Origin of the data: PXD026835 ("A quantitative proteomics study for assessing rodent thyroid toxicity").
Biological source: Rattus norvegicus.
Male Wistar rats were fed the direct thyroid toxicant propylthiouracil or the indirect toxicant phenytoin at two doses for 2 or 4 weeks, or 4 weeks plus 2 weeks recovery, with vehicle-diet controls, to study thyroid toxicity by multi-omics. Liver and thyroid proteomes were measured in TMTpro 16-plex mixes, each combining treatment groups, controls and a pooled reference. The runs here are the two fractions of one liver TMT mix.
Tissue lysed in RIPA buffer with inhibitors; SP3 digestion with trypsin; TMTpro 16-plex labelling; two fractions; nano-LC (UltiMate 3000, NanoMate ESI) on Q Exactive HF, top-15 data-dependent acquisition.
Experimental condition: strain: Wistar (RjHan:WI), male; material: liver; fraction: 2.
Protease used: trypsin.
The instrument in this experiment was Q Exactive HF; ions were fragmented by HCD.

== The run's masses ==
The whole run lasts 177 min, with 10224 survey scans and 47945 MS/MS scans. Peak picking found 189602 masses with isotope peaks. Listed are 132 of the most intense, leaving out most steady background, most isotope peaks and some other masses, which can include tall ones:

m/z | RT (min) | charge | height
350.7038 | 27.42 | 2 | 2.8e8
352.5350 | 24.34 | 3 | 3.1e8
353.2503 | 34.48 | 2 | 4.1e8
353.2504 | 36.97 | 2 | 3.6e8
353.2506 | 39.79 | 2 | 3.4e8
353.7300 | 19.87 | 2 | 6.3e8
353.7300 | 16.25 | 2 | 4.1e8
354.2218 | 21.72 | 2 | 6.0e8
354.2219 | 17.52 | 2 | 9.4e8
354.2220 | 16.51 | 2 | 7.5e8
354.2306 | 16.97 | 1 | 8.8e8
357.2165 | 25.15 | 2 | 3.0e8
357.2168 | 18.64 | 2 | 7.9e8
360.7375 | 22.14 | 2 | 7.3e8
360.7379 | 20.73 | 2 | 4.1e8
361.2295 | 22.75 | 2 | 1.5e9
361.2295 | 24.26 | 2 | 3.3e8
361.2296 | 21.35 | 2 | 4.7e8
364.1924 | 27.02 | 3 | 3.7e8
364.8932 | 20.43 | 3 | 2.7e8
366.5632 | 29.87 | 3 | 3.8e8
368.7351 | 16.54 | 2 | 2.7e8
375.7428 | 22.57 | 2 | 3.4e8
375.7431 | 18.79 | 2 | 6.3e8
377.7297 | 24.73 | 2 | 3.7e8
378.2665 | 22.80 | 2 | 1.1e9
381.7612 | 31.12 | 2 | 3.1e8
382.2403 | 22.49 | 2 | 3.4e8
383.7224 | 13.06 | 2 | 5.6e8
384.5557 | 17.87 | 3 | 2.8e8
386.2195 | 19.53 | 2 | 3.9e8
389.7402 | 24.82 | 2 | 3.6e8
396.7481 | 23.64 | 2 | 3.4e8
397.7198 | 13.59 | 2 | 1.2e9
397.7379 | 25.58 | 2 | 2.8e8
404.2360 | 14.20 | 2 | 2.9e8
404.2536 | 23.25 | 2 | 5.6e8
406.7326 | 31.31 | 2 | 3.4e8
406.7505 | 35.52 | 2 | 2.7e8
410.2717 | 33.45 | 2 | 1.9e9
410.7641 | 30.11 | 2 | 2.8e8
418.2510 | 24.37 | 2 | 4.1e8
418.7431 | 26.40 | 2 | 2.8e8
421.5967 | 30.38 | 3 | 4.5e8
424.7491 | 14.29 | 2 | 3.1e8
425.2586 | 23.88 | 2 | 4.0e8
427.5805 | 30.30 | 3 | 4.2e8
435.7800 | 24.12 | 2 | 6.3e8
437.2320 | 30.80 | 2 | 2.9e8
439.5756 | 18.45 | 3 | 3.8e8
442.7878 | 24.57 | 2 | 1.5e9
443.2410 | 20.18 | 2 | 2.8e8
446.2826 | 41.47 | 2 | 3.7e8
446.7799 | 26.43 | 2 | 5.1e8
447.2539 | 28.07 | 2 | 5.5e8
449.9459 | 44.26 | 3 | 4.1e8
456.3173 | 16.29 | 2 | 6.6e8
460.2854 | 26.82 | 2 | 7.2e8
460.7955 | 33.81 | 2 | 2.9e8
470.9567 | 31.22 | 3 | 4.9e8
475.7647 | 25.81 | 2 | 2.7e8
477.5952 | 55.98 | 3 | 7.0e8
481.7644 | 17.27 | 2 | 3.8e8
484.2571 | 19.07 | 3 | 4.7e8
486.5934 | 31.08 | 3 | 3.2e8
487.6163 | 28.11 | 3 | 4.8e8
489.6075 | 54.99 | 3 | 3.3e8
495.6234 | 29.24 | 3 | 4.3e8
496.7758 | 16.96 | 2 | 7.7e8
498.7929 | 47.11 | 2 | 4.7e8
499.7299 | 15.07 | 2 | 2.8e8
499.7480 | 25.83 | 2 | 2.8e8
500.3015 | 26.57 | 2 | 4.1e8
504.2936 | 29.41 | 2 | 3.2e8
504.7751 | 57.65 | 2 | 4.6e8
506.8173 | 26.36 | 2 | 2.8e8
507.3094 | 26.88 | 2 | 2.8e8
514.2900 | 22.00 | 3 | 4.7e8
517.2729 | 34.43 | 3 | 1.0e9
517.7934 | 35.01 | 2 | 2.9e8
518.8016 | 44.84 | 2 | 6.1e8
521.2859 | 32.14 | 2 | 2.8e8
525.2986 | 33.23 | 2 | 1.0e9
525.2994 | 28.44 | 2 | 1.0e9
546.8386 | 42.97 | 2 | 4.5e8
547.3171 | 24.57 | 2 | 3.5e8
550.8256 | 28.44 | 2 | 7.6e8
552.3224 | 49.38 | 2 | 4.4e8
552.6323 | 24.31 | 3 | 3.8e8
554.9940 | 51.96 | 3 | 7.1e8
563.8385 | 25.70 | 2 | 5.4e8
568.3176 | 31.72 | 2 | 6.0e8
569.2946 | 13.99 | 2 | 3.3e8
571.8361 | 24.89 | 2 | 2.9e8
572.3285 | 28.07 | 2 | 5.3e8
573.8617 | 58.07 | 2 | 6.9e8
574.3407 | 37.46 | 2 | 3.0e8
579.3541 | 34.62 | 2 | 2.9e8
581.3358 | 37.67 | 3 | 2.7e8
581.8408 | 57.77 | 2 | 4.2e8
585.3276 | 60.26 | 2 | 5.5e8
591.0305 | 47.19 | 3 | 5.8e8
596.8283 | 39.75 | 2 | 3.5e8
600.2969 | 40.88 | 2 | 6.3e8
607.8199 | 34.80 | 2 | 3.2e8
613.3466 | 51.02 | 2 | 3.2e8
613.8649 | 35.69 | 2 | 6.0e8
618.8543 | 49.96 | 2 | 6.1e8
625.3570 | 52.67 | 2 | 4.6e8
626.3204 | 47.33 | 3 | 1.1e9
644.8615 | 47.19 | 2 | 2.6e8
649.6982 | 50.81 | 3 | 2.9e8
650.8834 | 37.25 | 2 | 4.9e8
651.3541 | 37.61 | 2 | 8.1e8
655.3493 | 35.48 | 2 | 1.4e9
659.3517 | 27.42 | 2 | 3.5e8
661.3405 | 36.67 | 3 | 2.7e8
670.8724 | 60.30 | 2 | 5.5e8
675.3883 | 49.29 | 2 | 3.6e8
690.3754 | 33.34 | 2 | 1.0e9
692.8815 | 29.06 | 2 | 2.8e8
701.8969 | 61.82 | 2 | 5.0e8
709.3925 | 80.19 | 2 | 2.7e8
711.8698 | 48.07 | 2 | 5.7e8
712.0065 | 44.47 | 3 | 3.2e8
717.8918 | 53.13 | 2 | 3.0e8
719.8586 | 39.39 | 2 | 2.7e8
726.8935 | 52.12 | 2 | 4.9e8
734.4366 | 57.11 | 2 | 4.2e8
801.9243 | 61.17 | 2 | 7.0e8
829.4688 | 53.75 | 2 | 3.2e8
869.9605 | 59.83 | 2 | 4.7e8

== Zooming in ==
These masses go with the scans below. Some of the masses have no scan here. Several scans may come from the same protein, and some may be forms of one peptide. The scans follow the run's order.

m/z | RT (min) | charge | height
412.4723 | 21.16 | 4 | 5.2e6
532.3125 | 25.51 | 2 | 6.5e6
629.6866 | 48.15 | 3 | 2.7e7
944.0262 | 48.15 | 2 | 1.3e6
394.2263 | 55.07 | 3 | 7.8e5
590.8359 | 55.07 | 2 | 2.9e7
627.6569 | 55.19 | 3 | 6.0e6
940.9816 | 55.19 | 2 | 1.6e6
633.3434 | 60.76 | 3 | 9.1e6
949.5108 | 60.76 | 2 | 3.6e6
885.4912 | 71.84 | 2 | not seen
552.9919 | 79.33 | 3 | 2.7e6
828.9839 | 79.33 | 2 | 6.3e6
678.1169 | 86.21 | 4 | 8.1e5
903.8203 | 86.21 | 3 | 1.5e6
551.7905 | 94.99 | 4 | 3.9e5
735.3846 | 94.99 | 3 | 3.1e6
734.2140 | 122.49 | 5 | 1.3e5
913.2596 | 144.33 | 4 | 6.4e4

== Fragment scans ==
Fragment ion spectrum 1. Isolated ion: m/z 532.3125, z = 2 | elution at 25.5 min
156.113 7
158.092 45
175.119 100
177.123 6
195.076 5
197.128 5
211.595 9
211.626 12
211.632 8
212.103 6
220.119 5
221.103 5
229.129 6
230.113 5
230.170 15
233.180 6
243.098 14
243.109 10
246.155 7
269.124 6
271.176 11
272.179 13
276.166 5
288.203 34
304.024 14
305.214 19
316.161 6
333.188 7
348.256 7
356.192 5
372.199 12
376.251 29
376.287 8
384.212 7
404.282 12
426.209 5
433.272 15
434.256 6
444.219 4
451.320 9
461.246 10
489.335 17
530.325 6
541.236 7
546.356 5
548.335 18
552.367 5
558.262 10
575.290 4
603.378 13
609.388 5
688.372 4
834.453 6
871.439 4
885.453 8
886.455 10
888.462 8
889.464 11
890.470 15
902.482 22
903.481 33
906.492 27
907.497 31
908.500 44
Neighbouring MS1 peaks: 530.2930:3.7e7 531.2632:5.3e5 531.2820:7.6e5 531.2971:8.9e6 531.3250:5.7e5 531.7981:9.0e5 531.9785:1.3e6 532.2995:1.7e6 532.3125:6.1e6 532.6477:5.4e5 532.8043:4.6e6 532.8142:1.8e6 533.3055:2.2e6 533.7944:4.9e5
Sequences that fit: {"(tmtpro)-ALNQGTR": 0.99}
From: CDP-diacylglycerol--inositol 3-phosphatidyltransferase (Cdipt, P70500)
Marked peaks: 175.119 [y1]; 276.166 [y2]; 333.188 [y3]; 461.246 [y4]; 575.290 [y5]; 688.372 [y6]; 376.251 [b1]; 489.335 [b2]; 603.378 [b3]; 158.092 [y1-NH3]; 316.161 [y3-NH3]; 444.219 [y4-NH3]; 558.262 [y5-NH3]; 348.256 [a1]; 356.192 [internal LNQ]; 305.214 [intact tag]

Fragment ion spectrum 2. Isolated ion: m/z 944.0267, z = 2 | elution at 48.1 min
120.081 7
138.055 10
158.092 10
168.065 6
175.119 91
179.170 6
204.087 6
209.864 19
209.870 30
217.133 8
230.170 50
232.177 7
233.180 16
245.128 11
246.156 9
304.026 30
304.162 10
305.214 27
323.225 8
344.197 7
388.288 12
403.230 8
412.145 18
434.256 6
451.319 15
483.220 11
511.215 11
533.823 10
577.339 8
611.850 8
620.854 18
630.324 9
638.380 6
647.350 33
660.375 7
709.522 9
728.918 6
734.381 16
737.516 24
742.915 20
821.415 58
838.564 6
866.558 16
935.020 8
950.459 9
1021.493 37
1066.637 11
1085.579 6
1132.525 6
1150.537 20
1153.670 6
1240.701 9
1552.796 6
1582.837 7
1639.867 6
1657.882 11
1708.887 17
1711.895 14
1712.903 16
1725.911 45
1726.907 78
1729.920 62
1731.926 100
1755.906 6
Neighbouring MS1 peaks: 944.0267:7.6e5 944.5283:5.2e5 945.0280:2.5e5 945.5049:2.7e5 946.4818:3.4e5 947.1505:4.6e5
Sequences that fit: {"(tmtpro)-K(tmtpro)EAESSPFVER": 0.99}
From: Endoplasmin (Hsp90b1, Q66HD0)
Marked peaks: 175.119 [y1]; 304.162 [y2]; 403.230 [y3]; 647.350 [y5]; 734.381 [y6]; 821.415 [y7]; 950.459 [y8]; 1021.493 [y9]; 1150.537 [y10]; 737.516 [b1]; 866.558 [b2]; 1066.637 [b4]; 1153.670 [b5]; 577.339 [b5++]; 1240.701 [b6]; 620.854 [b6++]; 742.915 [b8++]; 158.092 [y1-NH3]; 630.324 [y5-NH3]; 1132.525 [y10-H2O]; 611.850 [b6-H2O++]; 660.375 [b7-H2O++]; 709.522 [a1]; 838.564 [a2]; 935.020 [parent-H2O++]; 217.133 [internal PF-CO]; 245.128 [internal PF]; 344.197 [internal PFV]; 120.081 [imm. F]; 305.214 [intact tag]

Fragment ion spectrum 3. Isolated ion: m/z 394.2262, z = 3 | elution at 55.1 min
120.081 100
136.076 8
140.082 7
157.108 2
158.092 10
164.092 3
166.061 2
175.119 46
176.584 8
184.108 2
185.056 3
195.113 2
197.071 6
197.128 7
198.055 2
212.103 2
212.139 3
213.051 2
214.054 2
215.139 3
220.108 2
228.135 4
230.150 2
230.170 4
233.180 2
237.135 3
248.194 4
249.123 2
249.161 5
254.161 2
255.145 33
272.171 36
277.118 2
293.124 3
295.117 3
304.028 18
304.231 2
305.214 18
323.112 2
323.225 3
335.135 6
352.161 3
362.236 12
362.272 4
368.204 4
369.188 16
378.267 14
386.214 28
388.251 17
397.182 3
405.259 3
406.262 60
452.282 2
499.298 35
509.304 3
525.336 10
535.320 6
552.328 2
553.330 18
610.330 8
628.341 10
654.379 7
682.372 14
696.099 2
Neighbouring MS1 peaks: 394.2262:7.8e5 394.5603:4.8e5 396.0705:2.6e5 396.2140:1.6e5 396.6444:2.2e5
Sequences that fit: {"(tmtpro)-TFEINPR": 0.99}
From: Endoplasmin (Hsp90b1, Q66HD0)
Marked peaks: 175.119 [y1]; 272.171 [y2]; 386.214 [y3]; 499.298 [y4]; 628.341 [y5]; 406.262 [b1]; 553.330 [b2]; 682.372 [b3]; 157.108 [y1-H2O]; 158.092 [y1-NH3]; 254.161 [y2-H2O]; 255.145 [y2-NH3]; 368.204 [y3-H2O]; 369.188 [y3-NH3]; 610.330 [y5-H2O]; 535.320 [b2-H2O]; 378.267 [a1]; 525.336 [a2]; 654.379 [a3]; 184.108 [internal NP-CO]; 212.103 [internal NP]; 228.135 [internal IN]; 249.123 [internal FE-CO]; 277.118 [internal FE]; 120.081 [imm. F]; 305.214 [intact tag]

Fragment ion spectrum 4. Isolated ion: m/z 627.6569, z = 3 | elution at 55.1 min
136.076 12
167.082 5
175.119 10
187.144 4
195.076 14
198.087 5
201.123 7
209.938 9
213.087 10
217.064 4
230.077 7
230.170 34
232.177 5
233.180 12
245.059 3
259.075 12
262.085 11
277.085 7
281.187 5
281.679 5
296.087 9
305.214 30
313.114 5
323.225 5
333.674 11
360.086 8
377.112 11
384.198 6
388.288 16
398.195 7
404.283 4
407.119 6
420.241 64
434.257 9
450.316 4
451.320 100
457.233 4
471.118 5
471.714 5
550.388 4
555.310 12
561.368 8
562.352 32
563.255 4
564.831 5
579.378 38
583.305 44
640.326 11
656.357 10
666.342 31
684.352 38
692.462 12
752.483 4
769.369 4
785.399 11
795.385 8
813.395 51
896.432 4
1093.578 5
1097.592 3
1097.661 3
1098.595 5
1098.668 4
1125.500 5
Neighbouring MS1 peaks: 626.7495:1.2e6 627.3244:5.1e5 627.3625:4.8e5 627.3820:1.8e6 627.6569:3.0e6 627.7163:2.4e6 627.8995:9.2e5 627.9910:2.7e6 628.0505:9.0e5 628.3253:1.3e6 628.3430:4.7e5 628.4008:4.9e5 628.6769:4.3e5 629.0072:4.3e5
Sequences that fit: {"(tmtpro)-DYTEM(ox)NDLQK(tmtpro)": 0.99}
From: Glutathione peroxidase 1 (Gpx1, P04041)
Marked peaks: 451.320 [y1]; 579.378 [y2]; 692.462 [y3]; 420.241 [b1]; 583.305 [b2]; 684.352 [b3]; 813.395 [b4]; 561.368 [y2-H2O]; 562.352 [y2-NH3]; 281.679 [y2-NH3++]; 666.342 [b3-H2O]; 795.385 [b4-H2O]; 896.432 [b5-CH4SO]; 1125.500 [b7-CH4SO]; 555.310 [a2]; 656.357 [a3]; 785.399 [a4]; 230.077 [internal ND]; 259.075 [internal EM(ox)-H2O]; 262.085 [internal M(ox)N]; 277.085 [internal EM(ox)]; 377.112 [internal M(ox)ND]; 136.076 [imm. Y]; 305.214 [intact tag]

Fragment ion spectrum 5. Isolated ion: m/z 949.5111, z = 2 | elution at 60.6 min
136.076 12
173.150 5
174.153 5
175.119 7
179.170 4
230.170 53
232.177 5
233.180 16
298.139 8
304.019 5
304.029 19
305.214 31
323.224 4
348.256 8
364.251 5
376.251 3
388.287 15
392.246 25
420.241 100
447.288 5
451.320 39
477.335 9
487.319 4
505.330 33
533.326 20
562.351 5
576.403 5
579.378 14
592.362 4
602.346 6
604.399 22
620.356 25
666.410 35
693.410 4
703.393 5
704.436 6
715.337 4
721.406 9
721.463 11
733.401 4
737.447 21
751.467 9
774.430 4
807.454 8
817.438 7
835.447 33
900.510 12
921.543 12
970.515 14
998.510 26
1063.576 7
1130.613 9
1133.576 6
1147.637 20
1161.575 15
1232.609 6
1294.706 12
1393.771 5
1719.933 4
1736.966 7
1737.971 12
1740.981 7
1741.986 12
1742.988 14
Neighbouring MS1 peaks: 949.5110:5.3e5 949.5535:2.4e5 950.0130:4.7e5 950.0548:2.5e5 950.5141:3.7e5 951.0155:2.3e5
Sequences that fit: {"(tmtpro)-DISTNYYASQK(tmtpro)": 0.99}
From: Endoplasmin (Hsp90b1, Q66HD0)
Marked peaks: 451.320 [y1]; 579.378 [y2]; 666.410 [y3]; 737.447 [y4]; 900.510 [y5]; 1063.576 [y6]; 420.241 [b1]; 533.326 [b2]; 620.356 [b3]; 721.406 [b4]; 835.447 [b5]; 998.510 [b6]; 1161.575 [b7]; 1232.609 [b8]; 562.351 [y2-NH3]; 602.346 [b3-H2O]; 703.393 [b4-H2O]; 817.438 [b5-H2O]; 392.246 [a1]; 505.330 [a2]; 592.362 [a3]; 693.410 [a4]; 807.454 [a5]; 970.515 [a6]; 1133.576 [a7]; 136.076 [imm. Y]; 305.214 [intact tag]

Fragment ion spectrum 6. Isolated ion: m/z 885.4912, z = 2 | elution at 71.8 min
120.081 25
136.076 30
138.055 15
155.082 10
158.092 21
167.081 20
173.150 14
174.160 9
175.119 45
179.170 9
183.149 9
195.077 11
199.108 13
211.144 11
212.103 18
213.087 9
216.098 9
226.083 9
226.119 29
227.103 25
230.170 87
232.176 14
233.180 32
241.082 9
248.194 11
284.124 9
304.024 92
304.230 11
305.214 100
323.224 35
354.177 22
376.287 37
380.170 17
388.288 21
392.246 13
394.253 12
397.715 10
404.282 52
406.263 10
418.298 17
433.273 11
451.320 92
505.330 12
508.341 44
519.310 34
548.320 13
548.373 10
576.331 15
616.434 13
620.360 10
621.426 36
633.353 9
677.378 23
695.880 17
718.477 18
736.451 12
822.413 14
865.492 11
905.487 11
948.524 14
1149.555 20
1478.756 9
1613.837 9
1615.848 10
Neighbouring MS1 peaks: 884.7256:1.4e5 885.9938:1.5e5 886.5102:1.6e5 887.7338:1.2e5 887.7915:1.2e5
Sequences that fit: {"(tmtpro)-VDGTVEEDLGK(tmtpro)": 0.99}
From: Endoplasmin (Hsp90b1, Q66HD0)
Marked peaks: 451.320 [y1]; 508.341 [y2]; 621.426 [y3]; 736.451 [y4]; 865.492 [y5]; 404.282 [b1]; 519.310 [b2]; 576.331 [b3]; 677.378 [b4]; 905.487 [b6]; 1149.555 [b8]; 376.287 [a1]; 305.214 [intact tag]

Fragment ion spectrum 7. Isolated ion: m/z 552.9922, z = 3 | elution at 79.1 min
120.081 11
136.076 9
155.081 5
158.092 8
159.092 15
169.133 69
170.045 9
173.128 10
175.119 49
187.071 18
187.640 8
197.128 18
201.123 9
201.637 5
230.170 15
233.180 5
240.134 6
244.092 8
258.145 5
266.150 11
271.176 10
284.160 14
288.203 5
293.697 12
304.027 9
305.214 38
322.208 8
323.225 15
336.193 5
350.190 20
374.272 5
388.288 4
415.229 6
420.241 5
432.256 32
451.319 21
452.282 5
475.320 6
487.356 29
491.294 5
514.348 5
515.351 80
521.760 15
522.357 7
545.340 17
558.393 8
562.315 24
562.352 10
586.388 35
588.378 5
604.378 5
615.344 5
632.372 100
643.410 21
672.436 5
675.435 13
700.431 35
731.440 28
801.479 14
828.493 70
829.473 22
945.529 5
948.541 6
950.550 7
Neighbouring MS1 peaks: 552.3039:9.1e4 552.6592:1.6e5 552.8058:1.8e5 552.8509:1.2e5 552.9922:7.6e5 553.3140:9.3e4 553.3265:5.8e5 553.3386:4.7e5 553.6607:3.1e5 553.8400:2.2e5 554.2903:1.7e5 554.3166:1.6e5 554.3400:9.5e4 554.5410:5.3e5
Sequences that fit: {"(tmtpro)-PLAGGEPVSLGSLR": 0.99}
From: Glutathione peroxidase 1 (Gpx1, P04041)
Marked peaks: 175.119 [y1]; 288.203 [y2]; 432.256 [y4]; 545.340 [y5]; 632.372 [y6]; 731.440 [y7]; 828.493 [y8]; 515.351 [b2]; 586.388 [b3]; 643.410 [b4]; 700.431 [b5]; 829.473 [b6]; 158.092 [y1-NH3]; 271.176 [y2-NH3]; 415.229 [y4-NH3]; 615.344 [y6-NH3]; 374.272 [a1]; 487.356 [a2]; 558.393 [a3]; 672.436 [a5]; 801.479 [a6]; 169.133 [internal PV-CO]; 173.128 [internal SL-CO]; 187.071 [internal GE]; 197.128 [internal PV]; 201.123 [internal SL]; 240.134 [internal SLG-H2O]; 244.092 [internal GGE]; 258.145 [internal SLG]; 266.150 [internal PVS-H2O]; 284.160 [internal PVS]; 305.214 [intact tag]

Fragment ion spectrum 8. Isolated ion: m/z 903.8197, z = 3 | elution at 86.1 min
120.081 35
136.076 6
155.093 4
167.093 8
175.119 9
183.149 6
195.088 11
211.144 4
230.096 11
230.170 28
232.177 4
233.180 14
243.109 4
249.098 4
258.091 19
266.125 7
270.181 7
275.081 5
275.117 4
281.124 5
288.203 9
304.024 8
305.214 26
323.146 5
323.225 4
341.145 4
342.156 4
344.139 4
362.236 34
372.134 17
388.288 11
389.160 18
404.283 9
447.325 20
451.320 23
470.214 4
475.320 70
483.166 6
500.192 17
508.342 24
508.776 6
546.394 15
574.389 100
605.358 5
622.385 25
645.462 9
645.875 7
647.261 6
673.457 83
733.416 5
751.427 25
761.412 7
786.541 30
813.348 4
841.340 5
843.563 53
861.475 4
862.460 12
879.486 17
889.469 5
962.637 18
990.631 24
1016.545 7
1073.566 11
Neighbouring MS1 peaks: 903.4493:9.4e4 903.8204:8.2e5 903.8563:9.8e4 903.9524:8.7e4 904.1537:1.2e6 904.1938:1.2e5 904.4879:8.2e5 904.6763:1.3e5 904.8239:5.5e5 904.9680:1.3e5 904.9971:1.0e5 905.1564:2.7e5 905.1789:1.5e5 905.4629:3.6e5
Sequences that fit: {"(tmtpro)-GLVVLGFPC(cam)NQFGHQENGK(tmtpro)": 0.99}
From: Glutathione peroxidase 1 (Gpx1, P04041)
Marked peaks: 451.320 [y1]; 508.342 [y2]; 622.385 [y3]; 751.427 [y4]; 879.486 [y5]; 1016.545 [y6]; 508.776 [y6++]; 1073.566 [y7]; 362.236 [b1]; 475.320 [b2]; 574.389 [b3]; 673.457 [b4]; 786.541 [b5]; 843.563 [b6]; 990.631 [b7]; 605.358 [y3-NH3]; 733.416 [y4-H2O]; 861.475 [y5-H2O]; 862.460 [y5-NH3]; 447.325 [a2]; 546.394 [a3]; 645.462 [a4]; 962.637 [a7]; 167.093 [internal GH-CO]; 195.088 [internal GH]; 230.096 [internal PC(cam)-CO]; 243.109 [internal NQ]; 258.091 [internal PC(cam)]; 266.125 [internal HQ]; 270.181 [internal VLG]; 275.081 [internal C(cam)N]; 323.146 [internal GHQ]; 342.156 [internal FGH]; 372.134 [internal PC(cam)N]; 470.214 [internal QFGH]; 500.192 [internal PC(cam)NQ]; 647.261 [internal PC(cam)NQF]; 120.081 [imm. F]; 305.214 [intact tag]

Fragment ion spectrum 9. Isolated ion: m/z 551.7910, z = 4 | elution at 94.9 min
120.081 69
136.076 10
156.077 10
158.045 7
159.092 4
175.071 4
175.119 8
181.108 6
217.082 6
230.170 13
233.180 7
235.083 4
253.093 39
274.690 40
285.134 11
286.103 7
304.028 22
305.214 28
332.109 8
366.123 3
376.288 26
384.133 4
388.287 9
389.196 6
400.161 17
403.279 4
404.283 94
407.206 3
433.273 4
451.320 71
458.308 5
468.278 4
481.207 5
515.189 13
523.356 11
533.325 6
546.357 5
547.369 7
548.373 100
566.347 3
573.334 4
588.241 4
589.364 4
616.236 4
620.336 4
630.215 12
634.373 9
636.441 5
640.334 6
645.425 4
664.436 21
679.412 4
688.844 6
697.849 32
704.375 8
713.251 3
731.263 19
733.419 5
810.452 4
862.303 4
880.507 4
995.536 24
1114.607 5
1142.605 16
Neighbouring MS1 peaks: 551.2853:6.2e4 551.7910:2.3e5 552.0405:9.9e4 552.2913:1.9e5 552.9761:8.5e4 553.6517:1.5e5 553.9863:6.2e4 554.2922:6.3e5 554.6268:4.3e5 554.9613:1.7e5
Sequences that fit: {"(tmtpro)-VFITDDFHDMMPK(tmtpro)": 0.99}
From: Endoplasmin (Hsp90b1, Q66HD0)
Marked peaks: 451.320 [y1]; 548.373 [y2]; 274.690 [y2++]; 679.412 [y3]; 810.452 [y4]; 404.283 [b1]; 664.436 [b3]; 880.507 [b5]; 995.536 [b6]; 1142.605 [b7]; 640.334 [b8++]; 697.849 [b9++]; 688.844 [b9-H2O++]; 376.288 [a1]; 523.356 [a2]; 636.441 [a3]; 1114.607 [a7]; 217.082 [internal TD]; 253.093 [internal HD]; 285.134 [internal FH]; 332.109 [internal TDD]; 384.133 [internal HDM]; 400.161 [internal DFH]; 515.189 [internal DDFH]; 120.081 [imm. F]; 305.214 [intact tag]

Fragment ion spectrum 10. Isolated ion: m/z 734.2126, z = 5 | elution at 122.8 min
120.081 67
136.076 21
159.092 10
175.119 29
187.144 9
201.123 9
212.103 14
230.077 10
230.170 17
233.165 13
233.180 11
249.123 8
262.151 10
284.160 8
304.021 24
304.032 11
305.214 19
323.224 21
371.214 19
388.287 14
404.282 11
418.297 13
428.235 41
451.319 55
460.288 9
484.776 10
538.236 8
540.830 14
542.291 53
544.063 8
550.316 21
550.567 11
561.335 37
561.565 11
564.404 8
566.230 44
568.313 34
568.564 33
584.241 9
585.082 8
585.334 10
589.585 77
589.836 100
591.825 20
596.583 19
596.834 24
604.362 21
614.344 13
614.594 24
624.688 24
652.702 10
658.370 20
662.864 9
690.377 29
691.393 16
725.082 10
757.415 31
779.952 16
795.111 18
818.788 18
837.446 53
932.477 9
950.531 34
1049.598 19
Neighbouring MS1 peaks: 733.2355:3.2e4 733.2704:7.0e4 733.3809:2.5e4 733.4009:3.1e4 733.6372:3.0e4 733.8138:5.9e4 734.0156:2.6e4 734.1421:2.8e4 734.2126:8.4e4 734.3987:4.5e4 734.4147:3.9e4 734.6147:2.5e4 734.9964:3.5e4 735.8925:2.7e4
Sequences that fit: {"(tmtpro)-VK(tmtpro)EDEDDK(tmtpro)TVM(ox)DLAVVLFETATLR picked at isotope +1": 0.99}
From: Endoplasmin (Hsp90b1, Q66HD0)
Marked peaks: 175.119 [y1]; 460.288 [y4]; 561.335 [y5]; 690.377 [y6]; 837.446 [y7]; 950.531 [y8]; 1049.598 [y9]; 404.282 [b1]; 540.830 [b4++]; 662.864 [b6++]; 624.688 [b8+++]; 658.370 [b9+++]; 691.393 [b10+++]; 596.834 [b5-NH3++]; 120.081 [imm. F]; 305.214 [intact tag]

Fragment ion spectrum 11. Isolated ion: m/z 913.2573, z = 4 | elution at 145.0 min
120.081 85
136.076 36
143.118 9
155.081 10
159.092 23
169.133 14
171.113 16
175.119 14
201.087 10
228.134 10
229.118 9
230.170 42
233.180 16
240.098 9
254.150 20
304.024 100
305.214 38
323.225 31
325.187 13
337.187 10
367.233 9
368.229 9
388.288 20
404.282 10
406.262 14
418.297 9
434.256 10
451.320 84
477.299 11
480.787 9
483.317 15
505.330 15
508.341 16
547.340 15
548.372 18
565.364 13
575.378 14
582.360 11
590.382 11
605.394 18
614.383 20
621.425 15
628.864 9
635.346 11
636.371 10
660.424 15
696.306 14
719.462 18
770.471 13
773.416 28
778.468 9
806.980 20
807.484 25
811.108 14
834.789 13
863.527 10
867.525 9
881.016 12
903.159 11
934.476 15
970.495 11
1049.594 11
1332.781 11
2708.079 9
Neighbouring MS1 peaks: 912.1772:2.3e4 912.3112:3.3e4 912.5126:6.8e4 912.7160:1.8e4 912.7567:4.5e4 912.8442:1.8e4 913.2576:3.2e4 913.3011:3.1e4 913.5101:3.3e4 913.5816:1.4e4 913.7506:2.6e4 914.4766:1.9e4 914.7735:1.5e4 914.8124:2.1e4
Sequences that fit: {"(tmtpro)-VK(tmtpro)EDEDDK(tmtpro)TVMDLAVVLFETATLR": 0.90}
From: Endoplasmin (Hsp90b1, Q66HD0)
Marked peaks: 175.119 [y1]; 1049.594 [y9]; 1332.781 [y12]; 404.282 [b1]; 483.317 [b3++]; 773.416 [b12+++]; 811.108 [b13+++]; 834.789 [b14+++]; 120.081 [imm. F]; 305.214 [intact tag]

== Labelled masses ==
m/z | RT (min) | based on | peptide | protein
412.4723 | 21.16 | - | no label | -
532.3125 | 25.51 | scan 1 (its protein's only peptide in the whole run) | (tmtpro)-ALNQGTR | Cdipt (rests on one peptide)
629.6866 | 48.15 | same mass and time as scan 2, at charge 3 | (tmtpro)-K(tmtpro)EAESSPFVER | Hsp90b1
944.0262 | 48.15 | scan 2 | (tmtpro)-K(tmtpro)EAESSPFVER | Hsp90b1
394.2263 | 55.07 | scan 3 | (tmtpro)-TFEINPR | Hsp90b1
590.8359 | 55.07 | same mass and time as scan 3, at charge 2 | (tmtpro)-TFEINPR | Hsp90b1
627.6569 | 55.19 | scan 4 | (tmtpro)-DYTEM(ox)NDLQK(tmtpro) | Gpx1
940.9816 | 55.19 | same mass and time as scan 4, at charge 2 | (tmtpro)-DYTEM(ox)NDLQK(tmtpro) | Gpx1
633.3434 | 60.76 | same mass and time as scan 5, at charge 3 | (tmtpro)-DISTNYYASQK(tmtpro) | Hsp90b1
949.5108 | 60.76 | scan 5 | (tmtpro)-DISTNYYASQK(tmtpro) | Hsp90b1
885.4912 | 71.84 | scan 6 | (tmtpro)-VDGTVEEDLGK(tmtpro) | Hsp90b1
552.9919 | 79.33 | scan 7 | (tmtpro)-PLAGGEPVSLGSLR | Gpx1
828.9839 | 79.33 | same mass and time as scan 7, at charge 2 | (tmtpro)-PLAGGEPVSLGSLR | Gpx1
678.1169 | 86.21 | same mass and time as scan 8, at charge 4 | (tmtpro)-GLVVLGFPC(cam)NQFGHQENGK(tmtpro) | Gpx1
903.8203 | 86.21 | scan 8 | (tmtpro)-GLVVLGFPC(cam)NQFGHQENGK(tmtpro) | Gpx1
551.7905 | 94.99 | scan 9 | (tmtpro)-VFITDDFHDMMPK(tmtpro) | Hsp90b1
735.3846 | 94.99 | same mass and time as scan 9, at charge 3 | (tmtpro)-VFITDDFHDMMPK(tmtpro) | Hsp90b1
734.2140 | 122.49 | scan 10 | (tmtpro)-VK(tmtpro)EDEDDK(tmtpro)TVM(ox)DLAVVLFETATLR picked at isotope +1 | Hsp90b1
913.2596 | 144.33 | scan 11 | (tmtpro)-VK(tmtpro)EDEDDK(tmtpro)TVMDLAVVLFETATLR | Hsp90b1

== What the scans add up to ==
- Scans 2, 3, 5, 6, 9, 10 and 11: 6 peptides of Endoplasmin (Hsp90b1, Q66HD0). These scans cover residues 27-37, 416-428, 547-557, 672-682, 684-690 and 701-724 of its 804 residues.
- Scans 4, 7 and 8: 3 peptides of Glutathione peroxidase 1 (Gpx1, P04041). These scans cover residues 21-34, 53-62 and 68-86 of its 201 residues.